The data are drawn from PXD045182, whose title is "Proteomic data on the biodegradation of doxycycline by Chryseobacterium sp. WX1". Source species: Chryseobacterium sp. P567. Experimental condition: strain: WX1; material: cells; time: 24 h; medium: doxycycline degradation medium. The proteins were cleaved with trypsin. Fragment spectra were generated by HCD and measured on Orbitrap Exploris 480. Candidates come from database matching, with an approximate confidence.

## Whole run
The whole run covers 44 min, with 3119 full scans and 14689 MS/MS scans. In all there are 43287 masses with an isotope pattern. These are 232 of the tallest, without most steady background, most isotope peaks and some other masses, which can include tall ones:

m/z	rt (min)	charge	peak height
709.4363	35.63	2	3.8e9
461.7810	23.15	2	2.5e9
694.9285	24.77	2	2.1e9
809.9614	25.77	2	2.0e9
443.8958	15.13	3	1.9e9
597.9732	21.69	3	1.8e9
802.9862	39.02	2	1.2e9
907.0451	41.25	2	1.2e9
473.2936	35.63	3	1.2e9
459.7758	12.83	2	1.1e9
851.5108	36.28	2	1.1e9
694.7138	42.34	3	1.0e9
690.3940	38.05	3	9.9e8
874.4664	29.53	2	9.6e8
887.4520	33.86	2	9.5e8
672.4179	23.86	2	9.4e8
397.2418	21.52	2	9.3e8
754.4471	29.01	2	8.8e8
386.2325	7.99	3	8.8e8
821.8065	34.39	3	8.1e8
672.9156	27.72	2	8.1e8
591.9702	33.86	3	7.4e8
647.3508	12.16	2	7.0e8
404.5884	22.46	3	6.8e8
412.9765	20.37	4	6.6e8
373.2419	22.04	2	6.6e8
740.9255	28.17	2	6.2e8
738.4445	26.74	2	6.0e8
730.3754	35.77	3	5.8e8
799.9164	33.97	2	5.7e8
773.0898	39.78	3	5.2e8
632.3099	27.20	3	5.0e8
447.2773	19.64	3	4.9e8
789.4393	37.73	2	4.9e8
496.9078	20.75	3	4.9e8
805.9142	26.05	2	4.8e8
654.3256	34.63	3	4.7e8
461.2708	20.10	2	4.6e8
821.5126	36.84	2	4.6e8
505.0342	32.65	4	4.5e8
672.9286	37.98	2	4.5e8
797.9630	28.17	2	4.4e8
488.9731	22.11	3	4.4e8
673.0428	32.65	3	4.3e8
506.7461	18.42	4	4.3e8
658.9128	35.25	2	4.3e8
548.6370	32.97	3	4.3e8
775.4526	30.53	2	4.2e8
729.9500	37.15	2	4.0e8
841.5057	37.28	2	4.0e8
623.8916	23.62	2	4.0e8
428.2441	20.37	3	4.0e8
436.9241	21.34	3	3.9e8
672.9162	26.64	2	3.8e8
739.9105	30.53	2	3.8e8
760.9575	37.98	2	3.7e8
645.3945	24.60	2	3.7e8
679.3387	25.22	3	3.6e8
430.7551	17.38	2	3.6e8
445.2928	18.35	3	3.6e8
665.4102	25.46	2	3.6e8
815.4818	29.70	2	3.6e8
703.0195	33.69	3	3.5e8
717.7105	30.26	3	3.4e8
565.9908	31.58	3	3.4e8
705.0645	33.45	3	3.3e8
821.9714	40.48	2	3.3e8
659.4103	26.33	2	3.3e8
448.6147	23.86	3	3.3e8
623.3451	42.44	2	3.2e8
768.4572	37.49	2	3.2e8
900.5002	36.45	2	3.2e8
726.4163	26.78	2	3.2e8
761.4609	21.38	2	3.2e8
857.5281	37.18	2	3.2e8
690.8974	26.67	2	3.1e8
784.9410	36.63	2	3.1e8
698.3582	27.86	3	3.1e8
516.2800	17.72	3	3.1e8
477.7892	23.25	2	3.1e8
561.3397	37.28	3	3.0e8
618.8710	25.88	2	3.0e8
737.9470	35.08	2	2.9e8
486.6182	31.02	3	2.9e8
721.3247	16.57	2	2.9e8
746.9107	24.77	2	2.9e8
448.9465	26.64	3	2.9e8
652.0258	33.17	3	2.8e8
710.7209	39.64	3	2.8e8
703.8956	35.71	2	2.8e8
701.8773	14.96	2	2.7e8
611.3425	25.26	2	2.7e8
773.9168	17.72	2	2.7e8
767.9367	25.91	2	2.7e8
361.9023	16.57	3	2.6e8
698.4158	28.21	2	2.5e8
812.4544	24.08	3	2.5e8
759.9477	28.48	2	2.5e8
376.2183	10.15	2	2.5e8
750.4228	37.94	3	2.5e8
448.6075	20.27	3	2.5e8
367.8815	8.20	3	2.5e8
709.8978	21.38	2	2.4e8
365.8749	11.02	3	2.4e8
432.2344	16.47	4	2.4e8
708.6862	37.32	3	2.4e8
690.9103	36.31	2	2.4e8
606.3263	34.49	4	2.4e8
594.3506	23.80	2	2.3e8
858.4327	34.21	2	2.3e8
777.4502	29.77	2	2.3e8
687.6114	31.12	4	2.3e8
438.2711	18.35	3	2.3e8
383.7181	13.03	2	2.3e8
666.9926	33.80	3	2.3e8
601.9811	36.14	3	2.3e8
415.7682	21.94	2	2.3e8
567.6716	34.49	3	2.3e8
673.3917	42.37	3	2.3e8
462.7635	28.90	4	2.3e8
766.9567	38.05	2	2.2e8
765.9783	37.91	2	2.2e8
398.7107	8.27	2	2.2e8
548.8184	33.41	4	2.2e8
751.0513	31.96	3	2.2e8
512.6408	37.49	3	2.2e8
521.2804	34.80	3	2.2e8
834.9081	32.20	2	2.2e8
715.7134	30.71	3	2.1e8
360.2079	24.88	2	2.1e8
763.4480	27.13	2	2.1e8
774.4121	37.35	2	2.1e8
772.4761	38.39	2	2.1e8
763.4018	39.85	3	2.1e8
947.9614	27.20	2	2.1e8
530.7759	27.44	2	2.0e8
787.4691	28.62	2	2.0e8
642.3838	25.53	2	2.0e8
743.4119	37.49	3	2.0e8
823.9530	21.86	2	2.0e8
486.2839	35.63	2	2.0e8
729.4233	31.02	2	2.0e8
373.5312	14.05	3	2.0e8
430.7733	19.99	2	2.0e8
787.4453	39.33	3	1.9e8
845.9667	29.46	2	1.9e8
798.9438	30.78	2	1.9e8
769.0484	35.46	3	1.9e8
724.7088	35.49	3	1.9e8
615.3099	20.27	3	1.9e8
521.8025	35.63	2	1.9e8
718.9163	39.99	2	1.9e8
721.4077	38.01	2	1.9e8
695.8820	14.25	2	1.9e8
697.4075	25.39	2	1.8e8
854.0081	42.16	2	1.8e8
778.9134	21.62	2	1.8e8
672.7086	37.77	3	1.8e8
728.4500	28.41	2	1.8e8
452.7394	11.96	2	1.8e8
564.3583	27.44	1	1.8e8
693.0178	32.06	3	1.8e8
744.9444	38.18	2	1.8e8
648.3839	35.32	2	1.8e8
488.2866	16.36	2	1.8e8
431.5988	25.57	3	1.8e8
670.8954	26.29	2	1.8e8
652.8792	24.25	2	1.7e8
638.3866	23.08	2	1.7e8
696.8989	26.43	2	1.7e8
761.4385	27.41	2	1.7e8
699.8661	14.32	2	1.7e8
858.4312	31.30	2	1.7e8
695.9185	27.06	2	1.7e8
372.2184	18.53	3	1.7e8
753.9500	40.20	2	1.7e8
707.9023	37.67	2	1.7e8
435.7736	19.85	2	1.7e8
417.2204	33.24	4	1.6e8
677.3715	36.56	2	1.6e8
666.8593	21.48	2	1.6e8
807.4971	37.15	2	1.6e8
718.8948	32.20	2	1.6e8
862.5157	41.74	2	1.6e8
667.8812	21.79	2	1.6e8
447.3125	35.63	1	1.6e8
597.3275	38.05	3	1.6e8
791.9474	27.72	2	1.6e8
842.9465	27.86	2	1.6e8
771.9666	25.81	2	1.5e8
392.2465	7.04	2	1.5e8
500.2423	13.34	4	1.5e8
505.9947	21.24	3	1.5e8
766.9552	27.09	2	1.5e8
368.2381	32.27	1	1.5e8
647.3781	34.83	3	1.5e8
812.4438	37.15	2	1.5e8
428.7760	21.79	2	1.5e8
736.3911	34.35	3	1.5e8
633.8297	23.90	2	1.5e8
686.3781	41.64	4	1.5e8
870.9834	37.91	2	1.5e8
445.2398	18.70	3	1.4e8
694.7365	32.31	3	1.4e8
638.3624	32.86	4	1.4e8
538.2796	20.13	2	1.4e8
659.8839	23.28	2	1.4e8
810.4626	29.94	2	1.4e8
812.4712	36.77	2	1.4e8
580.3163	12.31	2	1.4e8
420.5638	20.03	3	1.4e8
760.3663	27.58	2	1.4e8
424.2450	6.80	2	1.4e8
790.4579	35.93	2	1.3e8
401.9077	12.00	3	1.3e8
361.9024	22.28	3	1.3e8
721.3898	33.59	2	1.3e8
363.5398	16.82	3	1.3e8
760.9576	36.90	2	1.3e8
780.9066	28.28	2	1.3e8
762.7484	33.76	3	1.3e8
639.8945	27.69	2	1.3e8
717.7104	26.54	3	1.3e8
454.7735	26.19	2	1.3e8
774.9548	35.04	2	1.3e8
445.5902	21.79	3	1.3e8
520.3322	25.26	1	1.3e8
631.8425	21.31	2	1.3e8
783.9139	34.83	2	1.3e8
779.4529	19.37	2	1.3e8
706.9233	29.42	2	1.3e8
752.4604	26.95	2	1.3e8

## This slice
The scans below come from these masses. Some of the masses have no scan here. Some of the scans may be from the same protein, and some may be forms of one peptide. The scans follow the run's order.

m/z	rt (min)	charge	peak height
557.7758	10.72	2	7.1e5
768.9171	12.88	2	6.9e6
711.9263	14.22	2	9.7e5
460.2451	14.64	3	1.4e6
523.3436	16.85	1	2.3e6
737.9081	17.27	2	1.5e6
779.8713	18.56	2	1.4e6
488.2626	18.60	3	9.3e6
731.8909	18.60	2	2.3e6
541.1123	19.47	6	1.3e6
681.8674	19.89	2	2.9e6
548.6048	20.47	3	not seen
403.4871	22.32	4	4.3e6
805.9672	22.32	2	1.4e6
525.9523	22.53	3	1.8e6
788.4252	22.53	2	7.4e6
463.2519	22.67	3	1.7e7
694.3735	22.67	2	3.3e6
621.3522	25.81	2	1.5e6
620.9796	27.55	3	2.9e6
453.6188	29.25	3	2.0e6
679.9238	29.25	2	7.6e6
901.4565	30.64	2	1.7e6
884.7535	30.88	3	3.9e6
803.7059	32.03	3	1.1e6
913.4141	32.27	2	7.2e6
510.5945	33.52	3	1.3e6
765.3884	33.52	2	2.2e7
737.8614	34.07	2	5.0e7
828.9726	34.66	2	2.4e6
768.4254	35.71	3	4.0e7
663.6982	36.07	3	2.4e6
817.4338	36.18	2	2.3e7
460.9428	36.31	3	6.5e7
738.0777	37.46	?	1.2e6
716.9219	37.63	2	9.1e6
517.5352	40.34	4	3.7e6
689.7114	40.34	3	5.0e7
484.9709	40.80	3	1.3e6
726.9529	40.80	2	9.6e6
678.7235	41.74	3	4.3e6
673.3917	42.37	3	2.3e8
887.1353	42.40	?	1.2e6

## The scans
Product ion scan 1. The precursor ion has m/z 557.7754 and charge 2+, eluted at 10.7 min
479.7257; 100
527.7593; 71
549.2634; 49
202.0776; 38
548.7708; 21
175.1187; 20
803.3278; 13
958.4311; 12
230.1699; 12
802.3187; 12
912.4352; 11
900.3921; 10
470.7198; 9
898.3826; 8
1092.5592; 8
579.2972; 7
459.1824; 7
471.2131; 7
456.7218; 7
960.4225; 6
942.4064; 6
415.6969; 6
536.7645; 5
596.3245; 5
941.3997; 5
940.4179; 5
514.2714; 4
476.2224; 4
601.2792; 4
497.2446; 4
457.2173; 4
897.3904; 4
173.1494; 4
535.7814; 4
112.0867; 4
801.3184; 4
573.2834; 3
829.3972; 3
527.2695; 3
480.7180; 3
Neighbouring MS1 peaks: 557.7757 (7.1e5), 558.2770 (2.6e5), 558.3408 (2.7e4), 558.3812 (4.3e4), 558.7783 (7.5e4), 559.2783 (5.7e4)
Top hit: no confident match

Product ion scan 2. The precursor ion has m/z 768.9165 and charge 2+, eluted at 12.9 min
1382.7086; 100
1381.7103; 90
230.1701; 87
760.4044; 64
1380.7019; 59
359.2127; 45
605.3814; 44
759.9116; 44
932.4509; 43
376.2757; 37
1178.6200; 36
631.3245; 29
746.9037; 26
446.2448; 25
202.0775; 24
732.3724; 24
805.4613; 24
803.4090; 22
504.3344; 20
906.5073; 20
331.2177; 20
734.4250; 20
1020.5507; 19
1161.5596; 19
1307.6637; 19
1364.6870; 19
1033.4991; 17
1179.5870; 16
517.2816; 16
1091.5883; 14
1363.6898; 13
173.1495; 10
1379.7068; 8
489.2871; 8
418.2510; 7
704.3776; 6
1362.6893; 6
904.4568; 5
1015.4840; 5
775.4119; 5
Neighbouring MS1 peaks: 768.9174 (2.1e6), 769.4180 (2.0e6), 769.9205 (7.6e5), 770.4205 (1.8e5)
Top hit: (tmt)-ESANTAETQK(tmt), confident
From: Uncharacterized protein (EU348_10955, A0A411DMX6, Chryseobacterium indologenes)
Marked peaks: 230.1701 tag ion, 331.2177 a1, 359.2127 b1, 376.2757 y1, 418.2510 a2, 446.2448 b2, 489.2871 a3, 504.3344 y2, 517.2816 b3, 605.3814 y3, 631.3245 b4, 704.3776 a5, 732.3724 b5, 734.4250 y4, 759.9116 prec-H2O++, 760.4044 prec-NH3++, 775.4119 a6, 803.4090 b6, 805.4613 y5, 904.4568 a7, 906.5073 y6, 932.4509 b7, 1015.4840 b8-H2O, 1020.5507 y7, 1033.4991 b8, 1091.5883 y8, 1161.5596 b9, 1178.6200 y9

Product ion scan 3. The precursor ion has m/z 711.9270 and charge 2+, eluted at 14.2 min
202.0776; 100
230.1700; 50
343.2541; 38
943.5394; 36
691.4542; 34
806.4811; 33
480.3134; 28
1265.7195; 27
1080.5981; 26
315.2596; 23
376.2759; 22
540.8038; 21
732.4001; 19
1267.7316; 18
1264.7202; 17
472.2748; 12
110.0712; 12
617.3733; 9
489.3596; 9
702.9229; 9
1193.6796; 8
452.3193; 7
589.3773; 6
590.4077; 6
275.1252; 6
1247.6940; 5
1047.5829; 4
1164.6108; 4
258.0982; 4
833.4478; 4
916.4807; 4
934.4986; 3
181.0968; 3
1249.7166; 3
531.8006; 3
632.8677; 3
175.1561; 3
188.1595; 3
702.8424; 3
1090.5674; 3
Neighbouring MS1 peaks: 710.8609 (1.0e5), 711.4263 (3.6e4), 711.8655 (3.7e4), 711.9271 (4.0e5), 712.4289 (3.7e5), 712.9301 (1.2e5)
Top hit: (tmt)-IHHDTTLK(tmt), tentative or (tmt)-LHHDTTLK(tmt), tentative
From: Cytochrome C biogenesis protein CcsB (EU348_22100, A0A411DTT0, Chryseobacterium indologenes)
Marked peaks (top candidate): 110.0712 immonium H, 230.1700 tag ion, 275.1252 internal HH, 315.2596 a1, 343.2541 b1, 376.2759 y1, 452.3193 a2, 472.2748 y6++, 480.3134 b2, 489.3596 y2, 531.8006 y7-H2O++, 540.8038 y7++, 589.3773 a3, 590.4077 y3, 617.3733 b3, 691.4542 y4, 702.9229 prec-H2O++, 732.4001 b4, 806.4811 y5, 833.4478 b5, 916.4807 b6-H2O, 934.4986 b6, 943.5394 y6, 1047.5829 b7, 1080.5981 y7

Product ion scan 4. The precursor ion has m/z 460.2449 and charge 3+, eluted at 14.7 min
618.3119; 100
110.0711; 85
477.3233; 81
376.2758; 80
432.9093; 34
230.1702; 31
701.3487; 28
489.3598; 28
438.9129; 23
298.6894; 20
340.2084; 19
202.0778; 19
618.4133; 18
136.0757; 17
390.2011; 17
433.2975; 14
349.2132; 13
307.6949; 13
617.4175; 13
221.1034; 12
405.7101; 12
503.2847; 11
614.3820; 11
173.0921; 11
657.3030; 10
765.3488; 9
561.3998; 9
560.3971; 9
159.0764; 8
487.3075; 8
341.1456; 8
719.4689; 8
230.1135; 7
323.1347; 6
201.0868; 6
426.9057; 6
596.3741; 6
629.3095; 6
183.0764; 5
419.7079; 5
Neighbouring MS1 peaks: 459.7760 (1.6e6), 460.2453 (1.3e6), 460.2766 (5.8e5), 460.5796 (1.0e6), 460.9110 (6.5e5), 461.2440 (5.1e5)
Top hit: (tmt)-C(cam)LDM(ox)HTK(tmt), confident
From: Carboxymuconolactone decarboxylase family protein (EG352_20330, A0AAD0YZS0, Chryseobacterium indologenes)
Marked peaks: 110.0711 immonium H, 230.1702 tag ion, 298.6894 y3-H2O++, 307.6949 y3++, 376.2758 y1, 390.2011 b1, 438.9129 prec-CH4SO+++, 477.3233 y2, 503.2847 b2, 596.3741 y3-H2O, 614.3820 y3, 618.3119 b3, 701.3487 b4-CH4SO, 765.3488 b4

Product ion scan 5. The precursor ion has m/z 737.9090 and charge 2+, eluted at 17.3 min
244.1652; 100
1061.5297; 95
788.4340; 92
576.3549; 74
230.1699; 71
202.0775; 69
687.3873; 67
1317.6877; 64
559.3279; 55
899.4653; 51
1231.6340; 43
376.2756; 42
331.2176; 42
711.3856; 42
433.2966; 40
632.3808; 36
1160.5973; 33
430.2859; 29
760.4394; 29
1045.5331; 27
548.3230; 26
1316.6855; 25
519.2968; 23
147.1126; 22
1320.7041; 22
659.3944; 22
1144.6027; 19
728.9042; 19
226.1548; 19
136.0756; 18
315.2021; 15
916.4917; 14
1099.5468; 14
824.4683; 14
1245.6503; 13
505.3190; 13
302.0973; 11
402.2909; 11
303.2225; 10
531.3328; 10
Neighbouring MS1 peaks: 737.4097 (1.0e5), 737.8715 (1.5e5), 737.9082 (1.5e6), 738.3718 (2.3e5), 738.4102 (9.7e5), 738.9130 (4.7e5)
Top hit: (tmt)-TVEQPDAEK(tmt), confident
From: Glutamine--tRNA ligase (EU348_03950, A0A411DJ36, Chryseobacterium indologenes)
Marked peaks: 230.1699 tag ion, 303.2225 a1, 331.2176 b1, 376.2756 y1, 402.2909 a2, 430.2859 b2, 505.3190 y2, 531.3328 a3, 559.3279 b3, 576.3549 y3, 659.3944 a4, 687.3873 b4, 728.9042 prec-H2O++, 788.4340 y5, 899.4653 b6, 916.4917 y6, 1045.5331 y7, 1099.5468 b8, 1144.6027 y8

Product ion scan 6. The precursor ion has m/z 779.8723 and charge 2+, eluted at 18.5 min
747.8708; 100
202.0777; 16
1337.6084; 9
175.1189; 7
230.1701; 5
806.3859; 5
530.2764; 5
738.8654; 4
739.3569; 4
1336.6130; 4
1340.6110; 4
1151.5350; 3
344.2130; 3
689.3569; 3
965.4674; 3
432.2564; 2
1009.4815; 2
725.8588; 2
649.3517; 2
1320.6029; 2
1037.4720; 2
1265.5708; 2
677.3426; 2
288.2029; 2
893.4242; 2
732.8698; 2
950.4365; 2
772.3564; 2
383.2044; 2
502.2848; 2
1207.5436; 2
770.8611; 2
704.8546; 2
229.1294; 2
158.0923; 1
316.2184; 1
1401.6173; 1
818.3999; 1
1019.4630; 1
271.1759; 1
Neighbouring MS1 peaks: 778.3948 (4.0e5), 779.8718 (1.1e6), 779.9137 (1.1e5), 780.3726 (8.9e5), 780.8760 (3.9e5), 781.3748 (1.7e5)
Top hit: (tmt)-NGEFESGSM(ox)SLR, confident
From: Glutamine--tRNA ligase (EU348_03950, A0A411DJ36, Chryseobacterium indologenes)
Marked peaks: 158.0923 y1-NH3, 175.1189 y1, 230.1701 tag ion, 271.1759 y2-NH3, 288.2029 y2, 316.2184 a1, 344.2130 b1, 502.2848 a3, 530.2764 b3, 649.3517 a4, 677.3426 b4, 689.3569 y7-CH4SO, 747.8708 prec-CH4SO++, 770.8611 prec-H2O++, 806.3859 b5, 818.3999 y8-CH4SO, 893.4242 b6, 950.4365 b7, 965.4674 y9-CH4SO, 1009.4815 a8, 1019.4630 b8-H2O, 1037.4720 b8, 1151.5350 y11-CH4SO, 1207.5436 b10-CH4SO

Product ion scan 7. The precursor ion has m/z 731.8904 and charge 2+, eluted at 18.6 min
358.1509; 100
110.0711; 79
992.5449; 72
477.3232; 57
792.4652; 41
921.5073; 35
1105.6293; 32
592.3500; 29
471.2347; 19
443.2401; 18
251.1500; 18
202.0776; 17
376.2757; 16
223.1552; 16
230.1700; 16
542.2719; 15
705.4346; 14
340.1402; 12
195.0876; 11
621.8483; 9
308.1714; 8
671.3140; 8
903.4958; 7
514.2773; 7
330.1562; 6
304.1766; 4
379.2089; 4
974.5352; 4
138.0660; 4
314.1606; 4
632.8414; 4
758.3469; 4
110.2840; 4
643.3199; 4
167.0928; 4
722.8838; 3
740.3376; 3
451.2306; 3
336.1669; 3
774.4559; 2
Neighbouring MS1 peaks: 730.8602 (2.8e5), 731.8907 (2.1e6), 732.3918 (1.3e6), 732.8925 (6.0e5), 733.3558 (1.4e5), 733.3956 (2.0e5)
Top hit: YGHLAESIDTK(tmt), confident
From: MCE family protein (EU348_13330, A0A411DP20, Chryseobacterium indologenes)
Marked peaks: 110.0711 immonium H, 167.0928 internal GH-CO, 195.0876 internal GH, 223.1552 internal HL-CO, 230.1700 tag ion, 251.1500 internal HL, 308.1714 internal GHL, 330.1562 a3, 340.1402 b3-H2O, 358.1509 b3, 376.2757 y1, 379.2089 internal GHLA, 443.2401 a4, 451.2306 internal HLAE, 471.2347 b4, 477.3232 y2, 514.2773 a5, 542.2719 b5, 592.3500 y3, 621.8483 y9++, 643.3199 a6, 671.3140 b6, 705.4346 y4, 722.8838 prec-H2O++, 740.3376 b7-H2O, 758.3469 b7, 774.4559 y5-H2O, 792.4652 y5, 903.4958 y6-H2O, 921.5073 y6, 974.5352 y7-H2O, 992.5449 y7, 1105.6293 y8

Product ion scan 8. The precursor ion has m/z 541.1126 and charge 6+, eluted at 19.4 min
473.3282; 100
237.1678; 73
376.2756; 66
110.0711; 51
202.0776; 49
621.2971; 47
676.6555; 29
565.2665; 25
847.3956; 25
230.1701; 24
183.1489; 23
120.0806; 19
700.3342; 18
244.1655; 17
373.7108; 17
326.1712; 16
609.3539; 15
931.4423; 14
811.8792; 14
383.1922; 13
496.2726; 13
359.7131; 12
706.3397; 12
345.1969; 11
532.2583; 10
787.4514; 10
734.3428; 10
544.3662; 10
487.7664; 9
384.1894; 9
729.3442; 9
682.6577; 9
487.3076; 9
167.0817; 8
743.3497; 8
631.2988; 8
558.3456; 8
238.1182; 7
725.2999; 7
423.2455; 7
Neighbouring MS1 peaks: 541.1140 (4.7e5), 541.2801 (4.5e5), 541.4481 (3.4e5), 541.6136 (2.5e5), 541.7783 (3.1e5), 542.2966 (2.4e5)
Top hit: (tmt)-EHIHVEGDN(deam)HSHAPAPSAQPLDGAAPK(tmt), fairly confident
From: Cytochrome C biogenesis protein CcsB (EU348_22100, A0A411DTT0, Chryseobacterium indologenes)
Marked peaks: 110.0711 immonium H, 230.1701 tag ion, 237.1678 y2++, 326.1712 internal PLD, 373.7108 b4++, 376.2756 y1, 383.1922 internal PLDG, 384.1894 internal PSAQ, 423.2455 b5++, 473.3282 y2, 487.7664 b6++, 496.2726 b2, 544.3662 y3, 565.2665 b13+++, 609.3539 b3, 621.2971 b15+++, 631.2988 b9++, 682.6577 b17+++, 706.3397 b18+++, 734.3428 b11-H2O++, 743.3497 b11++, 787.4514 y6, 811.8792 b12++, 847.3956 b13++, 931.4423 b15++

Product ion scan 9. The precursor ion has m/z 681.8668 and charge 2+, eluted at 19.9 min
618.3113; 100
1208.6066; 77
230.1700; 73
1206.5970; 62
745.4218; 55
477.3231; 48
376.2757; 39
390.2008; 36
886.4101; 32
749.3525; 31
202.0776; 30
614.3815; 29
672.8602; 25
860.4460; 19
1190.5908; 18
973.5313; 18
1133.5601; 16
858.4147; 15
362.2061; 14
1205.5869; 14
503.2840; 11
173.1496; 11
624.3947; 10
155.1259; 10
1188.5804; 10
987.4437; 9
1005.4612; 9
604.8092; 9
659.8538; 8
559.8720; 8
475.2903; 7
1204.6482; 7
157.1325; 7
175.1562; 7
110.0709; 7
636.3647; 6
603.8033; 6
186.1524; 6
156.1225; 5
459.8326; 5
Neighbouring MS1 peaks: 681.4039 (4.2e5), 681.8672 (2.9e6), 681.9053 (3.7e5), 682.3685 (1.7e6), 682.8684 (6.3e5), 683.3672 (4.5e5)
Against scan 4, this peptide measures about 15.99 Da lighter. Shared peaks include scan 4's b1, b2, b3, y1, y2 and y3. Moved by the same mass: scan 4's b4 to 749.3525.
Top hit: (tmt)-C(cam)LDMHTK(tmt), confident
From: Carboxymuconolactone decarboxylase family protein (EG352_20330, A0AAD0YZS0, Chryseobacterium indologenes)
Marked peaks: 110.0709 immonium H, 230.1700 tag ion, 362.2061 a1, 376.2757 y1, 390.2008 b1, 475.2903 a2, 477.3231 y2, 503.2840 b2, 614.3815 y3, 618.3113 b3, 672.8602 prec-H2O++, 745.4218 y4, 749.3525 b4, 858.4147 a5, 860.4460 y5, 886.4101 b5, 973.5313 y6

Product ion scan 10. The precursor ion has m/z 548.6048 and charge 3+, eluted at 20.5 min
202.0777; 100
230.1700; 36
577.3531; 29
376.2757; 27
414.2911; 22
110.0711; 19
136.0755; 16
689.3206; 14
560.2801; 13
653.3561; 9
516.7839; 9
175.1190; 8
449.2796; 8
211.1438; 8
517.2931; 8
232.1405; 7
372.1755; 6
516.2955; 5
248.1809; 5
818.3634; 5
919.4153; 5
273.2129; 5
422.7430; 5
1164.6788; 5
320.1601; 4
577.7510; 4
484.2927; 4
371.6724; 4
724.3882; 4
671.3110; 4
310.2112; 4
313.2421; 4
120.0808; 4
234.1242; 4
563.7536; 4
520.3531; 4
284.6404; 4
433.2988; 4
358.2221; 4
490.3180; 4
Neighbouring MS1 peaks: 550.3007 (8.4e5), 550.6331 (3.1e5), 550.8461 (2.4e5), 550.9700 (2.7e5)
Top hit: (tmt)-LAYM(ox)TEEAQEGR at M+1, confident
From: 1,4-dihydroxy-2-naphthoyl-CoA synthase (menB, A0A411DN19, Chryseobacterium indologenes)
Marked peaks: 136.0755 immonium Y, 175.1190 y1, 230.1700 tag ion, 232.1405 y2, 414.2911 b2, 560.2801 y5, 577.3531 b3, 671.3110 y6-H2O, 689.3206 y6, 724.3882 b4, 818.3634 y7, 919.4153 y8

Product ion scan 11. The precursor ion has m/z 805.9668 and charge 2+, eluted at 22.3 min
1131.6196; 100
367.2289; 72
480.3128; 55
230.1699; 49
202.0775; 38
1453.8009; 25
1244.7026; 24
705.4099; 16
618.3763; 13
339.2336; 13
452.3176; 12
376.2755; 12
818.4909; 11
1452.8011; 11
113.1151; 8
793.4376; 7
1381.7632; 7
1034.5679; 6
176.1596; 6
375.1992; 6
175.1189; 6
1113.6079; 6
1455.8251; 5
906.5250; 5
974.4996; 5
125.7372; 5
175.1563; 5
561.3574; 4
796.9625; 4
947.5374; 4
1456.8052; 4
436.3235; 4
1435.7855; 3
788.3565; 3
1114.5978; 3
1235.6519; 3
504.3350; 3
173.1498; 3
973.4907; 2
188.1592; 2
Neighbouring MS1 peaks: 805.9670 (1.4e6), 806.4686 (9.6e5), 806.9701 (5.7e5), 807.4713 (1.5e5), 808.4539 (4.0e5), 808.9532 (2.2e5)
Top hit: (tmt)-HLPSELSGGQK(tmt), confident
From: ABC transporter ATP-binding protein (EG352_10480, A0A1Z3W3U4, Chryseobacterium indologenes)
Marked peaks: 230.1699 tag ion, 339.2336 a1, 367.2289 b1, 376.2755 y1, 452.3176 a2, 480.3128 b2, 504.3350 y2, 561.3574 y3, 618.3763 y4, 705.4099 y5, 793.4376 b5, 796.9625 prec-H2O++, 818.4909 y6, 906.5250 b6, 947.5374 y7, 1034.5679 y8, 1113.6079 y9-H2O, 1114.5978 y9-NH3, 1131.6196 y9, 1235.6519 b10, 1244.7026 y10

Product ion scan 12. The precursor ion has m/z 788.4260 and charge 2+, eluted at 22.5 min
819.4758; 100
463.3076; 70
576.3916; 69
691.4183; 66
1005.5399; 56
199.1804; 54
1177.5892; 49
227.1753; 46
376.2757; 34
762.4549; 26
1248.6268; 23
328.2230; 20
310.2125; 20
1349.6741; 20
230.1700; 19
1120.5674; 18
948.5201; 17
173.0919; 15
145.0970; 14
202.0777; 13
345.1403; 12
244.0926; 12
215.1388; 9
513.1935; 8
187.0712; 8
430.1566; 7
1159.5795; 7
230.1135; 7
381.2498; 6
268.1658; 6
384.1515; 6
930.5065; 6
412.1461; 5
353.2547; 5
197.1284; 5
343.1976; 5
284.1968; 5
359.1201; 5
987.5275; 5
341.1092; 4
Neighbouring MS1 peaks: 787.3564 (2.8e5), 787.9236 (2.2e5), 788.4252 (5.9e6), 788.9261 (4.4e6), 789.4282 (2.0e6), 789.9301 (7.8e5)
Top hit: ILTAGDGEGADLSK(tmt), confident
From: TonB-dependent receptor (EU348_13120, A0A411DNY0, Chryseobacterium indologenes)
Marked peaks: 145.0970 internal TA-CO, 173.0919 internal TA, 187.0712 internal GE, 197.1284 internal LT-H2O, 199.1804 a2, 215.1388 internal LT, 227.1753 b2, 230.1135 internal TAG, 230.1700 tag ion, 244.0926 internal AGD, 310.2125 b3-H2O, 328.2230 b3, 343.1976 internal LTAG, 345.1403 internal TAGD, 359.1201 internal GDGE, 376.2757 y1, 381.2498 b4-H2O, 463.3076 y2, 576.3916 y3, 691.4183 y4, 762.4549 y5, 819.4758 y6, 930.5065 y7-H2O, 948.5201 y7, 987.5275 y8-H2O, 1005.5399 y8, 1120.5674 y9, 1159.5795 y10-H2O, 1177.5892 y10, 1248.6268 y11, 1349.6741 y12

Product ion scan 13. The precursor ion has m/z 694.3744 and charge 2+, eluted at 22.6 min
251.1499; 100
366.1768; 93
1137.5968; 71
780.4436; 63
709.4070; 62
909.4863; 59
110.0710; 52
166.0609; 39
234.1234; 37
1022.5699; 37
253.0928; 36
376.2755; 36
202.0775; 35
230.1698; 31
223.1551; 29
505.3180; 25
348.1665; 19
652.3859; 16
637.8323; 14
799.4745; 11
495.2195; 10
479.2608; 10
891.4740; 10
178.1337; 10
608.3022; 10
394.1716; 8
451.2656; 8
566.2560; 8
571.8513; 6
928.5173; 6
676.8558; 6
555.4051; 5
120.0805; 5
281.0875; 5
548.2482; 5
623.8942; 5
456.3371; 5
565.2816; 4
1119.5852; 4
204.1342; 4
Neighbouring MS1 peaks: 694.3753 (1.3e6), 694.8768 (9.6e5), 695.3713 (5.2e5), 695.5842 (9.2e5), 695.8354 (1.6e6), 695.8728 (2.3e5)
Top hit: LHDIEAGFEK(tmt), confident
From: TonB-dependent receptor (EU348_13120, A0A411DNY0, Chryseobacterium indologenes)
Marked peaks: 110.0710 immonium H, 120.0805 immonium F, 223.1551 a2, 230.1698 tag ion, 251.1499 b2, 253.0928 internal HD, 348.1665 b3-H2O, 366.1768 b3, 376.2755 y1, 451.2656 a4, 479.2608 b4, 495.2195 internal HDIE, 505.3180 y2, 608.3022 b5, 637.8323 y9++, 652.3859 y3, 709.4070 y4, 780.4436 y5, 891.4740 y6-H2O, 909.4863 y6, 1022.5699 y7, 1119.5852 y8-H2O, 1137.5968 y8

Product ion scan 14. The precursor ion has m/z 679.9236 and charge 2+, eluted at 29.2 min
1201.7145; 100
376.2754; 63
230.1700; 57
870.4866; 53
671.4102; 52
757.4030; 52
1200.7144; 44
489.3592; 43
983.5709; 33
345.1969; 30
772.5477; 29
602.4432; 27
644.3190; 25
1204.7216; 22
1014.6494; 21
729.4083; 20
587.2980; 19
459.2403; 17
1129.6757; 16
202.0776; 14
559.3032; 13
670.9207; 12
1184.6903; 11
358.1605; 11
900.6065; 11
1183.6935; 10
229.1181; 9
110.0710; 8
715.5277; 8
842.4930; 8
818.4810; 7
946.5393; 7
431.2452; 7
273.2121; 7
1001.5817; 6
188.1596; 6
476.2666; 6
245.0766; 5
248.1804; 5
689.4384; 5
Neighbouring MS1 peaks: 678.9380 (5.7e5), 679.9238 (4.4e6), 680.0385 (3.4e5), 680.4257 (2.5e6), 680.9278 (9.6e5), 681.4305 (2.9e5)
Top hit: (tmt)-DNQGLIIK(tmt), confident
From: Sigma-70 family RNA polymerase sigma factor (EG352_10570, A0AAD0Z081, Chryseobacterium indologenes)
Marked peaks: 230.1700 tag ion, 345.1969 b1, 376.2754 y1, 431.2452 a2, 459.2403 b2, 489.3592 y2, 559.3032 a3, 587.2980 b3, 602.4432 y3, 644.3190 b4, 670.9207 prec-H2O++, 671.4102 prec-NH3++, 715.5277 y4, 729.4083 a5, 757.4030 b5, 772.5477 y5, 842.4930 a6, 870.4866 b6, 900.6065 y6, 983.5709 b7, 1014.6494 y7

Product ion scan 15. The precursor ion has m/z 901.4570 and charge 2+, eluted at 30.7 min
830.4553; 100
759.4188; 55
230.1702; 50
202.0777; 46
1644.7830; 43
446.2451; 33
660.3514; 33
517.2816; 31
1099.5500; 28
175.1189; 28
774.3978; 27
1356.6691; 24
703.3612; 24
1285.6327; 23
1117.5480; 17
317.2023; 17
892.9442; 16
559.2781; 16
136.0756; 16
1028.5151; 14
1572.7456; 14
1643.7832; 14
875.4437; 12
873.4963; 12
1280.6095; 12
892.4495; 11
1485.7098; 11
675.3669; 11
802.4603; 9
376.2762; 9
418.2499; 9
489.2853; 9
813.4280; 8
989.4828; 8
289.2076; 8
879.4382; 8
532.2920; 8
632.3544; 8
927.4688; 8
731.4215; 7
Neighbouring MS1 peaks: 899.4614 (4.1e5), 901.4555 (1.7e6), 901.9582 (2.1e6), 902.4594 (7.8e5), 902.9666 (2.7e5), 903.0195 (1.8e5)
Top hit: (tmt)-SEAWATNQYIYAR, confident
From: GH92 family glycosyl hydrolase (CRDW_14660, A0ABM8K590, Chryseobacterium gambrini)
Marked peaks: 136.0756 immonium Y, 175.1189 y1, 230.1702 tag ion, 289.2076 a1, 317.2023 b1, 418.2499 a2, 446.2451 b2, 489.2853 a3, 517.2816 b3, 675.3669 a4, 703.3612 b4, 774.3978 b5, 813.4280 y6, 875.4437 b6, 892.4495 prec-H2O++, 892.9442 prec-NH3++, 927.4688 y7, 989.4828 b7, 1028.5151 y8, 1099.5500 y9, 1117.5480 b8, 1280.6095 b9, 1285.6327 y10, 1356.6691 y11, 1485.7098 y12

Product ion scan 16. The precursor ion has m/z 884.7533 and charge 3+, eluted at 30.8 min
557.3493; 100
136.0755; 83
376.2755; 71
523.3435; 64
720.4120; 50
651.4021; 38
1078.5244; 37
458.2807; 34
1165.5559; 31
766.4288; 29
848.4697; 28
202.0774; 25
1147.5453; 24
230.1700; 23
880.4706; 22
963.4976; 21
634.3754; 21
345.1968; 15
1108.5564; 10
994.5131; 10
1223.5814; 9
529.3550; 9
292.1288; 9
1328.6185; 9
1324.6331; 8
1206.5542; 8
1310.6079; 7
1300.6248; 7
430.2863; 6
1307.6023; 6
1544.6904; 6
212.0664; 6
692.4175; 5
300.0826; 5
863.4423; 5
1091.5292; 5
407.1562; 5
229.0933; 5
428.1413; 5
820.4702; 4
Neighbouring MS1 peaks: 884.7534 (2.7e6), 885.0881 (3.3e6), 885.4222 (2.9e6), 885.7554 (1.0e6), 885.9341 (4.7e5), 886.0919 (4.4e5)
Top hit: (tmt)-DLVYQDDSYTDNNNDQFK(tmt), confident
From: DUF4403 family protein (EU348_06115, A0A411DKA0, Chryseobacterium indologenes)
Marked peaks: 136.0755 immonium Y, 229.0933 internal NN, 230.1700 tag ion, 292.1288 internal YQ, 345.1968 b1, 376.2755 y1, 407.1562 internal YQD, 430.2863 a2, 458.2807 b2, 523.3435 y2, 529.3550 a3, 557.3493 b3, 634.3754 y3-NH3, 651.4021 y3, 692.4175 a4, 720.4120 b4, 766.4288 y4, 820.4702 a5, 848.4697 b5, 863.4423 y5-NH3, 880.4706 y5, 963.4976 b6, 994.5131 y6, 1078.5244 b7, 1091.5292 y7-NH3, 1108.5564 y7, 1147.5453 b8-H2O, 1165.5559 b8, 1206.5542 y8-NH3, 1223.5814 y8, 1300.6248 a9, 1307.6023 y9-NH3, 1310.6079 b9-H2O, 1324.6331 y9, 1328.6185 b9, 1544.6904 b11

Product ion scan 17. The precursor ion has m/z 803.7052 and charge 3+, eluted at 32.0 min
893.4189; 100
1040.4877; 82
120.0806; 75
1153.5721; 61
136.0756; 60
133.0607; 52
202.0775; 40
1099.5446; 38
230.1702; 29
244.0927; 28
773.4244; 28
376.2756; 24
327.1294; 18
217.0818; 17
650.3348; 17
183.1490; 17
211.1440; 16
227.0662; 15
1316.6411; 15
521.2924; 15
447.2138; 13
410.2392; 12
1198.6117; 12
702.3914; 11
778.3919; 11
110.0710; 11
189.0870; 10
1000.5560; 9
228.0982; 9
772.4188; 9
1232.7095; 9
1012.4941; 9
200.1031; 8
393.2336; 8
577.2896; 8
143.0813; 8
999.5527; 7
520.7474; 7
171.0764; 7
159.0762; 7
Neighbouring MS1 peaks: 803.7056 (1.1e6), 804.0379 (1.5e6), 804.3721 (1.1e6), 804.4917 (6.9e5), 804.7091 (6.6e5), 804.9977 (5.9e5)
Top hit: (tmt)-YQEQDFIYSGTSAGAAAASEN, fairly confident
From: Cyanophycinase (EU348_15955, A0A411DQF2, Chryseobacterium indologenes)
Marked peaks: 120.0806 immonium F, 133.0607 y1, 136.0756 immonium Y, 143.0813 internal AA, 159.0762 internal GT, 171.0764 internal TS-H2O, 189.0870 internal TS, 200.1031 internal AGA, 217.0818 internal SE, 230.1702 tag ion, 244.0927 y2-H2O, 393.2336 b1, 521.2924 b2, 650.3348 b3, 778.3919 b4, 893.4189 b5, 1012.4941 a6, 1040.4877 b6, 1153.5721 b7, 1316.6411 b8

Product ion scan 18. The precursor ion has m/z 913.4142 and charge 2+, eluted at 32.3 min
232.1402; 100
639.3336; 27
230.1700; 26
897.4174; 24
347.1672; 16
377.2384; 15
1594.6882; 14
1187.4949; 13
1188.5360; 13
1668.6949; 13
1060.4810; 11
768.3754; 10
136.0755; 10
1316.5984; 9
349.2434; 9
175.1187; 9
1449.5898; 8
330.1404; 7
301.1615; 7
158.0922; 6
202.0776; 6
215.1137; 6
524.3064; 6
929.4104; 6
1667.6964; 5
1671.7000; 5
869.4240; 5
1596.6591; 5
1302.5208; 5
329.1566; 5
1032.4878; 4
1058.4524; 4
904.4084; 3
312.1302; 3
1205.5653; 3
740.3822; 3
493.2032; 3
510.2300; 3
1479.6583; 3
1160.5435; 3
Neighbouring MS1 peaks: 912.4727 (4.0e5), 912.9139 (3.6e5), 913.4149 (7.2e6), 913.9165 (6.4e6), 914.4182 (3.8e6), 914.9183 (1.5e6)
Top hit: (tmt)-FFDEEYQQYN(deam)GR, confident
From: Diacylglycerol kinase (EU348_09090, A0A411DU42, Chryseobacterium indologenes)
Marked peaks: 136.0755 immonium Y, 158.0922 y1-NH3, 175.1187 y1, 215.1137 y2-NH3, 230.1700 tag ion, 232.1402 y2, 329.1566 y3-H2O, 330.1404 y3-NH3, 347.1672 y3, 349.2434 a1, 377.2384 b1, 493.2032 y4-NH3, 510.2300 y4, 524.3064 b2, 639.3336 b3, 740.3822 a4, 768.3754 b4, 869.4240 a5, 897.4174 b5, 904.4084 prec-H2O++, 929.4104 y7, 1032.4878 a6, 1058.4524 y8, 1060.4810 b6, 1160.5435 a7, 1187.4949 y9, 1188.5360 b7, 1302.5208 y10, 1316.5984 b8, 1449.5898 y11, 1479.6583 b9, 1594.6882 b10

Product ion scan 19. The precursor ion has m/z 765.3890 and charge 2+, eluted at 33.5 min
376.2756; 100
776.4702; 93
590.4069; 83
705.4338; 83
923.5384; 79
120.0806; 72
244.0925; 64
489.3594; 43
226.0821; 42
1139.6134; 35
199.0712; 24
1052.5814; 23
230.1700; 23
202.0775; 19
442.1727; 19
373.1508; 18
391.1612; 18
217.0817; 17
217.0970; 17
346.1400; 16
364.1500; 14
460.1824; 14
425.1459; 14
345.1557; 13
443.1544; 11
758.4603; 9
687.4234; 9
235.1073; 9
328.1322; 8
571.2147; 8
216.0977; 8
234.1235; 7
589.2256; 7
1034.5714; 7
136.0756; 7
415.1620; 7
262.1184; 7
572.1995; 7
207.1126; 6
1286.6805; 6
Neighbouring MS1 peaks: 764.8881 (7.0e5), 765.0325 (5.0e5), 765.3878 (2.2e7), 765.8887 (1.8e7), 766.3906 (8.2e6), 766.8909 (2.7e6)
Top hit: ENFSEFADTIK(tmt), confident
From: TetR/AcrR family transcriptional regulator (EG352_14060, A0A1Z3W6F7, Chryseobacterium indologenes)
Marked peaks: 120.0806 immonium F, 199.0712 internal SE-H2O, 207.1126 internal FS-CO, 216.0977 a2, 217.0817 internal SE, 217.0970 internal FS-H2O, 226.0821 b2-H2O, 230.1700 tag ion, 234.1235 internal NF-CO, 235.1073 internal FS, 244.0925 b2, 262.1184 internal NF, 346.1400 internal FSE-H2O, 364.1500 internal FSE, 373.1508 b3-H2O, 376.2756 y1, 391.1612 b3, 460.1824 b4-H2O, 489.3594 y2, 589.2256 b5-H2O, 590.4069 y3, 687.4234 y4-H2O, 705.4338 y4, 758.4603 y5-H2O, 776.4702 y5, 923.5384 y6, 1034.5714 y7-H2O, 1052.5814 y7, 1139.6134 y8, 1286.6805 y9

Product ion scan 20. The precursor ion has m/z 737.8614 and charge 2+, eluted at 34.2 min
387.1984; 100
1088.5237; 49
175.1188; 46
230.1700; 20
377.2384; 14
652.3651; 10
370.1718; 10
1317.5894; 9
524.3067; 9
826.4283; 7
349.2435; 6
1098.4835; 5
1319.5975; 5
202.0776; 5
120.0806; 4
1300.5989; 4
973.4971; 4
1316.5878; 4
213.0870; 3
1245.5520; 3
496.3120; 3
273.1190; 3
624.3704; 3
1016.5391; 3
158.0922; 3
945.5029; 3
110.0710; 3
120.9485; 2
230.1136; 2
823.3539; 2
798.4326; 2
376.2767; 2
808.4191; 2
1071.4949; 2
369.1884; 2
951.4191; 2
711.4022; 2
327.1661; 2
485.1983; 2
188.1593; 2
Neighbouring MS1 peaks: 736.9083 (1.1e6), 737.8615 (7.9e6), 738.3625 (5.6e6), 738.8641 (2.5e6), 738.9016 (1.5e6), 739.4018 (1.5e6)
Top hit: (tmt)-FFQSSFDPDR, confident
From: Cytochrome C biogenesis protein CcsB (EU348_22100, A0A411DTT0, Chryseobacterium indologenes)
Marked peaks: 120.0806 immonium F, 158.0922 y1-NH3, 175.1188 y1, 213.0870 internal DP, 230.1700 tag ion, 273.1190 y2-NH3, 349.2435 a1, 369.1884 y3-H2O, 370.1718 y3-NH3, 377.2384 b1, 387.1984 y3, 485.1983 y4-NH3, 496.3120 a2, 524.3067 b2, 624.3704 a3, 652.3651 b3, 798.4326 a5, 808.4191 b5-H2O, 823.3539 y7, 826.4283 b5, 945.5029 a6, 951.4191 y8, 973.4971 b6, 1071.4949 b7-NH3, 1088.5237 b7, 1098.4835 y9, 1300.5989 b9

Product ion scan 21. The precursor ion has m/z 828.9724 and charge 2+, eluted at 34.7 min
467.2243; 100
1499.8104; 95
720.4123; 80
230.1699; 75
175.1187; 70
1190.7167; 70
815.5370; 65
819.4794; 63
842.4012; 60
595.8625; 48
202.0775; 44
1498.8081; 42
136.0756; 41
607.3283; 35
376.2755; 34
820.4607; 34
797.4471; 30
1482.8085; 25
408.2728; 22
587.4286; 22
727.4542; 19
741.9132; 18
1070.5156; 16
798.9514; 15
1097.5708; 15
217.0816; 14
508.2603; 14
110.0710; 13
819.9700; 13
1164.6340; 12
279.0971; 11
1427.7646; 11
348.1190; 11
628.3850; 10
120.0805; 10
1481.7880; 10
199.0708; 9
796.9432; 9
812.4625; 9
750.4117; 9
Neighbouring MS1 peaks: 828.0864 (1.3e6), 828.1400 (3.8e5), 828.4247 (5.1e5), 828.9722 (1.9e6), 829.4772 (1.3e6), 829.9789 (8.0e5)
Top hit: (tmt)-K(tmt)LDIFDYER, fairly confident
From: tRNA-dihydrouridine synthase (dusB, A0A411DKI5, Chryseobacterium indologenes)
Marked peaks: 120.0805 immonium F, 136.0756 immonium Y, 175.1187 y1, 230.1699 tag ion, 279.0971 internal DY, 467.2243 y3, 587.4286 b1, 595.8625 b6++, 741.9132 b8++, 815.5370 b3, 819.9700 prec-H2O++, 820.4607 prec-NH3++, 842.4012 y6, 1070.5156 y8, 1190.7167 b6, 1482.8085 b8

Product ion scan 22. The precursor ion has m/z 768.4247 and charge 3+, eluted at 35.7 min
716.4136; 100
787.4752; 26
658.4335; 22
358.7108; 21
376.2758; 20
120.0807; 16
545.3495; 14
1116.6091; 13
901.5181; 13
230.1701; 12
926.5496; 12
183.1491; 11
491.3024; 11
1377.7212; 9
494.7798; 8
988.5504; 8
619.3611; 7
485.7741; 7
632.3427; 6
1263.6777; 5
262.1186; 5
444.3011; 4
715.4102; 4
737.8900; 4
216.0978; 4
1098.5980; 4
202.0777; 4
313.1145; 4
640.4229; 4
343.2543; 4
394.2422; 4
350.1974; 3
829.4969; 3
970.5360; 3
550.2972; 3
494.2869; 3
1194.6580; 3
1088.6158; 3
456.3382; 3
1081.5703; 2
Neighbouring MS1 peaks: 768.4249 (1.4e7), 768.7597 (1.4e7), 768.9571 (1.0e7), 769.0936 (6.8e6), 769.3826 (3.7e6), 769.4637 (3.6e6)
Top hit: (tmt)-TLTIENSQFNPIPQDK(tmt), confident
From: Cyanophycinase (EU348_15955, A0A411DQF2, Chryseobacterium indologenes)
Marked peaks: 120.0807 immonium F, 216.0978 internal SQ, 230.1701 tag ion, 262.1186 internal FN, 350.1974 y4-NH3++, 358.7108 y4++, 376.2758 y1, 444.3011 b2, 491.3024 y2, 545.3495 b3, 619.3611 y3, 640.4229 b4-H2O, 658.4335 b4, 716.4136 y4, 787.4752 b5, 829.4969 y5, 901.5181 b6, 926.5496 y6, 970.5360 b7-H2O, 988.5504 b7, 1088.6158 a8, 1098.5980 b8-H2O, 1116.6091 b8, 1263.6777 b9, 1377.7212 b10

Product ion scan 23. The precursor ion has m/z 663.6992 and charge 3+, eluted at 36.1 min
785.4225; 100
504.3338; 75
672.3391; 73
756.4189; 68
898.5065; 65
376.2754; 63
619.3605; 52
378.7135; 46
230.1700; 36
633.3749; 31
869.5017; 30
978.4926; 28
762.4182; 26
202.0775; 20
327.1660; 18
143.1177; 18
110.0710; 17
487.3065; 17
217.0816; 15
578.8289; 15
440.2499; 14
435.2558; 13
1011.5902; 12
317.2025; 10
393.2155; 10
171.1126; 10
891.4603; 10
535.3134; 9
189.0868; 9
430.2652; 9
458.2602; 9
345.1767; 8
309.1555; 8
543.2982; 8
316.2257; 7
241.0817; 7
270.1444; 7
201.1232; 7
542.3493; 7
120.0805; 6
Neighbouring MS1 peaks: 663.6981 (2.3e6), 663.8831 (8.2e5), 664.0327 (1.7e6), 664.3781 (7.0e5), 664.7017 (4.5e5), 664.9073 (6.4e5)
Top hit: (tmt)-SPEELLISEEEQK(tmt), confident
From: Sigma-70 family RNA polymerase sigma factor (EU348_16655, A0A411DQS9, Chryseobacterium indologenes)
Marked peaks: 189.0868 internal SE-CO, 201.1232 internal IS, 217.0816 internal SE, 230.1700 tag ion, 317.2025 b1, 376.2754 y1, 487.3065 y2-NH3, 504.3338 y2, 543.2982 b3, 633.3749 y3, 672.3391 b4, 762.4182 y4, 785.4225 b5, 891.4603 y5, 898.5065 b6, 978.4926 y6, 1011.5902 b7

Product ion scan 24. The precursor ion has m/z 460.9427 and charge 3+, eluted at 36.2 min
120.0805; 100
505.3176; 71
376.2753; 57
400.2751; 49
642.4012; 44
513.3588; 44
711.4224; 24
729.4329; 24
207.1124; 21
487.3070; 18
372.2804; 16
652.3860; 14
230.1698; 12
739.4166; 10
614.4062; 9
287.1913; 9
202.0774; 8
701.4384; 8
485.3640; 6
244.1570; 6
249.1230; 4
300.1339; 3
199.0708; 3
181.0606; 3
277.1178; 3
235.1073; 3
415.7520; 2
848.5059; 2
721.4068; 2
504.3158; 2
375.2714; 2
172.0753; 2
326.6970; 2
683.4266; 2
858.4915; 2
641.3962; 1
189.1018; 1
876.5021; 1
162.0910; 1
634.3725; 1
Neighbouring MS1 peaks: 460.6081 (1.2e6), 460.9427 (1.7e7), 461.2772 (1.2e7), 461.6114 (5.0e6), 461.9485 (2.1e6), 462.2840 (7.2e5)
Top hit: EK(tmt)ELEFK(tmt), doubtful or (tmt)-GLELYAEK(tmt), doubtful or EK(tmt)ELFEK(tmt), doubtful
From: Oxidoreductase (AOB46_16735, A0A0N0ZT67, Chryseobacterium indologenes), if the peptide is right
Marked peaks (top candidate): 120.0805 immonium F, 230.1698 tag ion, 244.1570 b2++, 249.1230 internal EF-CO, 277.1178 internal EF, 326.6970 y3++, 376.2753 y1, 487.3070 b2, 634.3725 y3-H2O, 652.3860 y3, 701.4384 a4, 711.4224 b4-H2O, 729.4329 b4, 876.5021 y5-H2O

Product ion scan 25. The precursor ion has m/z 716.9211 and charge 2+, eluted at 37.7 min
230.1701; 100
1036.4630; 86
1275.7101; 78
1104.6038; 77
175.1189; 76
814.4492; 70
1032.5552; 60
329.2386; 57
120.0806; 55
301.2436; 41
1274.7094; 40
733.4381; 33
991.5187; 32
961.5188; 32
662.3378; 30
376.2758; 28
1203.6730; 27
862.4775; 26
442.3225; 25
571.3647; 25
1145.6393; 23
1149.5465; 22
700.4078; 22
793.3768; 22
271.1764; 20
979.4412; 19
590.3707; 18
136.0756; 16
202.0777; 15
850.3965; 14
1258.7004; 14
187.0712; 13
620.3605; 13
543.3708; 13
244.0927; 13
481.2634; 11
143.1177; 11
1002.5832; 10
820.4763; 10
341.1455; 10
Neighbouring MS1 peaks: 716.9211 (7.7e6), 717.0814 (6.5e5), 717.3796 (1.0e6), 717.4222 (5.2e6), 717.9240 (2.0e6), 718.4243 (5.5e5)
Top hit: (tmt)-VIEENFAILR, confident
From: Histidine ammonia-lyase (hutH, A0A411DPB9, Chryseobacterium indologenes)
Marked peaks: 120.0806 immonium F, 175.1189 y1, 230.1701 tag ion, 244.0927 internal EN, 271.1764 y2-NH3, 301.2436 a1, 329.2386 b1, 442.3225 b2, 543.3708 a3, 571.3647 b3, 700.4078 b4, 733.4381 y6, 814.4492 b5, 862.4775 y7, 961.5188 b6, 991.5187 y8, 1032.5552 b7, 1104.6038 y9, 1145.6393 b8

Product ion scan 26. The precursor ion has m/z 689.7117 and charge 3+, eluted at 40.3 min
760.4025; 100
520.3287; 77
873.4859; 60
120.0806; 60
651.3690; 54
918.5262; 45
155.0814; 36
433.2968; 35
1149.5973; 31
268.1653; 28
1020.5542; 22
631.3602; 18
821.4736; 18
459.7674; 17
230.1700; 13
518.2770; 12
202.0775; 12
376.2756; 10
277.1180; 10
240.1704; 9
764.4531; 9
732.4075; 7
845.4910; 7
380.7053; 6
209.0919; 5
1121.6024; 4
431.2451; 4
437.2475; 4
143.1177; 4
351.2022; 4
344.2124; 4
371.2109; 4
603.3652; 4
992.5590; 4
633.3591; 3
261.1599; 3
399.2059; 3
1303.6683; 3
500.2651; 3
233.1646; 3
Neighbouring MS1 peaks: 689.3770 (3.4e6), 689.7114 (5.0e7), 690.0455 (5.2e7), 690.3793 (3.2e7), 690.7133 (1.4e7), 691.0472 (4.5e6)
Top hit: (tmt)-NSSLEIFEPGLMSGK(tmt), confident
From: MCE family protein (EU348_13330, A0A411DP20, Chryseobacterium indologenes)
Marked peaks: 120.0806 immonium F, 155.0814 internal PG, 230.1700 tag ion, 233.1646 internal IF-CO, 261.1599 internal IF, 268.1653 internal PGL, 277.1180 internal FE, 344.2124 b1, 376.2756 y1, 399.2059 internal PGLM, 431.2451 b2, 433.2968 y2, 459.7674 y7++, 500.2651 b3-H2O, 518.2770 b3, 520.3287 y3, 603.3652 a4, 631.3602 b4, 633.3591 y4-H2O, 651.3690 y4, 732.4075 a5, 760.4025 b5, 764.4531 y5, 821.4736 y6, 845.4910 a6, 873.4859 b6, 918.5262 y7, 992.5590 a7, 1020.5542 b7, 1121.6024 a8, 1149.5973 b8, 1303.6683 b10

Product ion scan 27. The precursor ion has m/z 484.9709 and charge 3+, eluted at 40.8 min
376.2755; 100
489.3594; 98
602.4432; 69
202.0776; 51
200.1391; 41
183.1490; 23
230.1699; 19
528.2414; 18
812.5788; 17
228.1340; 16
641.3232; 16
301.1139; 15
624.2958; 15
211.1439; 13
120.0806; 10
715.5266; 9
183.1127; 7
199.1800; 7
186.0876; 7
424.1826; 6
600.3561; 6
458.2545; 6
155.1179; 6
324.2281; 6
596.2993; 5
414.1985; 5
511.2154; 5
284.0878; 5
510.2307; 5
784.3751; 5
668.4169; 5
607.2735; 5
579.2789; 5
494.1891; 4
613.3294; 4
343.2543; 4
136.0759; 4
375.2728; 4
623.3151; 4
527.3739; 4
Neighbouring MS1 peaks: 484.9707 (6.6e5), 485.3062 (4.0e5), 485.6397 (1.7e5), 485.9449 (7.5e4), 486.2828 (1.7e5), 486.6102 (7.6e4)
Top hit: NLGQDLPILLK(tmt), confident
From: TonB-dependent receptor (EU348_13120, A0A411DNY0, Chryseobacterium indologenes)
Marked peaks: 183.1490 internal LP-CO, 186.0876 internal GQ, 200.1391 a2, 211.1439 internal LP, 228.1340 b2, 230.1699 tag ion, 301.1139 internal GQD, 324.2281 internal LPI, 376.2755 y1, 414.1985 internal LGQD, 489.3594 y2, 510.2307 b5-H2O, 511.2154 b5-NH3, 528.2414 b5, 602.4432 y3, 613.3294 a6, 623.3151 b6-H2O, 624.2958 b6-NH3, 641.3232 b6, 715.5266 y4, 812.5788 y5

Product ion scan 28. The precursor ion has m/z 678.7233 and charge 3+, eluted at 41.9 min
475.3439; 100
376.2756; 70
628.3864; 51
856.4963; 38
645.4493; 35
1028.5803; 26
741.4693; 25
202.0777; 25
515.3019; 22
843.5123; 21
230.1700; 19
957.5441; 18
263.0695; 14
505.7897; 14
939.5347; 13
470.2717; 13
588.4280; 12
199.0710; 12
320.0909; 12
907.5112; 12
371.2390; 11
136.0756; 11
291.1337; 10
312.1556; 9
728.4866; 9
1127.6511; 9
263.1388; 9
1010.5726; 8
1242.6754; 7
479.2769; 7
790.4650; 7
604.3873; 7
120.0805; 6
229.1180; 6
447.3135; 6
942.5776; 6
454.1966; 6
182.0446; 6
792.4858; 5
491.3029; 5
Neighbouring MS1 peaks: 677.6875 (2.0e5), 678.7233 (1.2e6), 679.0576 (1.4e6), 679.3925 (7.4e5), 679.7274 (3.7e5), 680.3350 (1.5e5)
Top hit: (tmt)-VGEILDTAVDM(ox)GIVK(tmt), confident
From: Protein RecA (recA, A0A411DKG0, Chryseobacterium indologenes)
Marked peaks: 229.1180 internal LD, 230.1700 tag ion, 263.0695 internal DM(ox), 320.0909 internal DM(ox)G, 376.2756 y1, 475.3439 y2, 515.3019 b3, 588.4280 y3, 628.3864 b4, 645.4493 y4, 728.4866 y5-CH4SO, 741.4693 b5, 792.4858 y5, 843.5123 y6-CH4SO, 856.4963 b6, 907.5112 y6, 939.5347 b7-H2O, 942.5776 y7-CH4SO, 957.5441 b7, 1010.5726 b8-H2O, 1028.5803 b8, 1127.6511 b9, 1242.6754 b10

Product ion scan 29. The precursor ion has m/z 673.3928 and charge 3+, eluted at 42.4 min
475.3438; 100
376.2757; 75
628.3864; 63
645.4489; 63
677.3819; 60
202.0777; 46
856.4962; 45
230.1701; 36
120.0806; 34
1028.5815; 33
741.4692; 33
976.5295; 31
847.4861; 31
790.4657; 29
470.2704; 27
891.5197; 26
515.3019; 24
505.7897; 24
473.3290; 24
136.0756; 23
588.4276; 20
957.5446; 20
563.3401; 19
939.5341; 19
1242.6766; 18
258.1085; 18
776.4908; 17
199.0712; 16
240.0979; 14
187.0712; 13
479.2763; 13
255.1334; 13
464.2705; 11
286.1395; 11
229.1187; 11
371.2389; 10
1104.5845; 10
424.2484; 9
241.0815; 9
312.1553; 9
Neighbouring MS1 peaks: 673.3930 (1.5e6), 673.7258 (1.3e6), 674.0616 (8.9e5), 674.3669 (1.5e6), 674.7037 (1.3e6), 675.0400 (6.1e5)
Relative to scan 28, the neutral mass is about 15.99 Da lighter. Shared peaks include that scan's b6, b7, b8, b10, y1, y2, y3 and y4. Moved by the same mass: scan 28's y5 to 776.4908, y6 to 891.5197.
Top hit: (tmt)-VGEILDTAVDMGIVK(tmt), confident
From: Protein RecA (recA, A0A411DKG0, Chryseobacterium indologenes)
Marked peaks: 187.0712 internal GE, 229.1187 internal LD, 230.1701 tag ion, 286.1395 internal AVD, 376.2757 y1, 475.3438 y2, 515.3019 b3, 588.4276 y3, 628.3864 b4, 645.4489 y4, 741.4692 b5, 776.4908 y5, 856.4962 b6, 891.5197 y6, 939.5341 b7-H2O, 957.5446 b7, 1028.5815 b8, 1242.6766 b10

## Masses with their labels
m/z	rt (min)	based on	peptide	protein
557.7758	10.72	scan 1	unassigned	-
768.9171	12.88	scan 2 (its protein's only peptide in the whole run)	(tmt)-ESANTAETQK(tmt)	Uncharacterized protein (A0A411DMX6) (rests on one peptide)
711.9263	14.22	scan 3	(tmt)-IHHDTTLK(tmt) (I or L uncertain)	Cytochrome C biogenesis protein CcsB (A0A411DTT0)
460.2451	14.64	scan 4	(tmt)-C(cam)LDM(ox)HTK(tmt)	Carboxymuconolactone decarboxylase family protein (A0AAD0YZS0)
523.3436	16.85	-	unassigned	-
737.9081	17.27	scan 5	(tmt)-TVEQPDAEK(tmt)	Glutamine--tRNA ligase (A0A411DJ36)
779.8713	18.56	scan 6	(tmt)-NGEFESGSM(ox)SLR	Glutamine--tRNA ligase (A0A411DJ36)
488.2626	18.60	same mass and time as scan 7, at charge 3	YGHLAESIDTK(tmt)	MCE family protein (A0A411DP20)
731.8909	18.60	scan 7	YGHLAESIDTK(tmt)	MCE family protein (A0A411DP20)
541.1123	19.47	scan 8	(tmt)-EHIHVEGDN(deam)HSHAPAPSAQPLDGAAPK(tmt)	Cytochrome C biogenesis protein CcsB (A0A411DTT0)
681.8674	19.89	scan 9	(tmt)-C(cam)LDMHTK(tmt)	Carboxymuconolactone decarboxylase family protein (A0AAD0YZS0)
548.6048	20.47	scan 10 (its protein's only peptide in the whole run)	(tmt)-LAYM(ox)TEEAQEGR at M+1	menB (rests on one peptide)
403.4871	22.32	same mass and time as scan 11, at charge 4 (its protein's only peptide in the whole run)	(tmt)-HLPSELSGGQK(tmt)	ABC transporter ATP-binding protein (A0A1Z3W3U4) (rests on one peptide)
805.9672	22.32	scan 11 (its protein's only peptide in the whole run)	(tmt)-HLPSELSGGQK(tmt)	ABC transporter ATP-binding protein (A0A1Z3W3U4) (rests on one peptide)
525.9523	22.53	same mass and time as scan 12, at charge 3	ILTAGDGEGADLSK(tmt)	TonB-dependent receptor (A0A411DNY0)
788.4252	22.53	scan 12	ILTAGDGEGADLSK(tmt)	TonB-dependent receptor (A0A411DNY0)
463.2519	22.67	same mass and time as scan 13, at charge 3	LHDIEAGFEK(tmt)	TonB-dependent receptor (A0A411DNY0)
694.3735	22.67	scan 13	LHDIEAGFEK(tmt)	TonB-dependent receptor (A0A411DNY0)
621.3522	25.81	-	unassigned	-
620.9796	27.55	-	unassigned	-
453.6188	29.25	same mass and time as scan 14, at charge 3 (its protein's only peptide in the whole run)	(tmt)-DNQGLIIK(tmt)	Sigma-70 family RNA polymerase sigma factor (A0AAD0Z081) (rests on one peptide)
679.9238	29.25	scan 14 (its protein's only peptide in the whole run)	(tmt)-DNQGLIIK(tmt)	Sigma-70 family RNA polymerase sigma factor (A0AAD0Z081) (rests on one peptide)
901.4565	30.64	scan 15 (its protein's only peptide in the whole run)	(tmt)-SEAWATNQYIYAR	GH92 family glycosyl hydrolase (A0ABM8K590) (rests on one peptide)
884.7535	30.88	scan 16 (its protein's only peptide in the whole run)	(tmt)-DLVYQDDSYTDNNNDQFK(tmt)	DUF4403 family protein (A0A411DKA0) (rests on one peptide)
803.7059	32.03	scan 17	(tmt)-YQEQDFIYSGTSAGAAAASEN	Cyanophycinase (A0A411DQF2)
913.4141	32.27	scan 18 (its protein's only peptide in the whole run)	(tmt)-FFDEEYQQYN(deam)GR	Diacylglycerol kinase (A0A411DU42) (rests on one peptide)
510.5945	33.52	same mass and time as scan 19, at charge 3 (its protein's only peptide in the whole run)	ENFSEFADTIK(tmt)	TetR/AcrR family transcriptional regulator (A0A1Z3W6F7) (rests on one peptide)
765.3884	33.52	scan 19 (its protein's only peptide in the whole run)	ENFSEFADTIK(tmt)	TetR/AcrR family transcriptional regulator (A0A1Z3W6F7) (rests on one peptide)
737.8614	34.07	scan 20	(tmt)-FFQSSFDPDR	Cytochrome C biogenesis protein CcsB (A0A411DTT0)
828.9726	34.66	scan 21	(tmt)-K(tmt)LDIFDYER	dusB
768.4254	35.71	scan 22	(tmt)-TLTIENSQFNPIPQDK(tmt)	Cyanophycinase (A0A411DQF2)
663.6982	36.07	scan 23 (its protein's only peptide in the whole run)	(tmt)-SPEELLISEEEQK(tmt)	Sigma-70 family RNA polymerase sigma factor (A0A411DQS9) (rests on one peptide)
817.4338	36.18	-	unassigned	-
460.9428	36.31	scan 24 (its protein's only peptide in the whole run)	EK(tmt)ELEFK(tmt) (only a guess)	Oxidoreductase (A0A0N0ZT67), if the peptide is right (rests on one peptide)
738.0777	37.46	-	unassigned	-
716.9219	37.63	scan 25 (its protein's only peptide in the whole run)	(tmt)-VIEENFAILR	hutH (rests on one peptide)
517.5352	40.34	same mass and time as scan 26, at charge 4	(tmt)-NSSLEIFEPGLMSGK(tmt)	MCE family protein (A0A411DP20)
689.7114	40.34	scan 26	(tmt)-NSSLEIFEPGLMSGK(tmt)	MCE family protein (A0A411DP20)
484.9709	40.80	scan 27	NLGQDLPILLK(tmt)	TonB-dependent receptor (A0A411DNY0)
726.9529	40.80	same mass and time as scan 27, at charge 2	NLGQDLPILLK(tmt)	TonB-dependent receptor (A0A411DNY0)
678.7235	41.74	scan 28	(tmt)-VGEILDTAVDM(ox)GIVK(tmt)	recA
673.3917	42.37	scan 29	(tmt)-VGEILDTAVDMGIVK(tmt)	recA
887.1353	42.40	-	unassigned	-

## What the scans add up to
- Scans 3, 8 and 20: 3 peptides of Cytochrome C biogenesis protein CcsB (EU348_22100, A0A411DTT0, Chryseobacterium indologenes). These scans cover residues 401-410, 492-518 and 948-955 of its 1089 residues.
- Scans 5 and 6: 2 peptides of Glutamine--tRNA ligase (EU348_03950, A0A411DJ36, Chryseobacterium indologenes). These scans cover residues 162-173 and 482-490 of its 557 residues.
- Scans 7 and 26: 2 peptides of MCE family protein (EU348_13330, A0A411DP20, Chryseobacterium indologenes). These scans cover residues 95-109 and 230-240 of its 316 residues.
- Scans 12, 13 and 27: 3 peptides of TonB-dependent receptor (EU348_13120, A0A411DNY0, Chryseobacterium indologenes). These scans cover residues 56-66, 438-451 and 498-507 of its 705 residues.
- Scans 17 and 22: 2 peptides of Cyanophycinase (EU348_15955, A0A411DQF2, Chryseobacterium indologenes). These scans cover residues 138-158 and 281-296 of its 296 residues.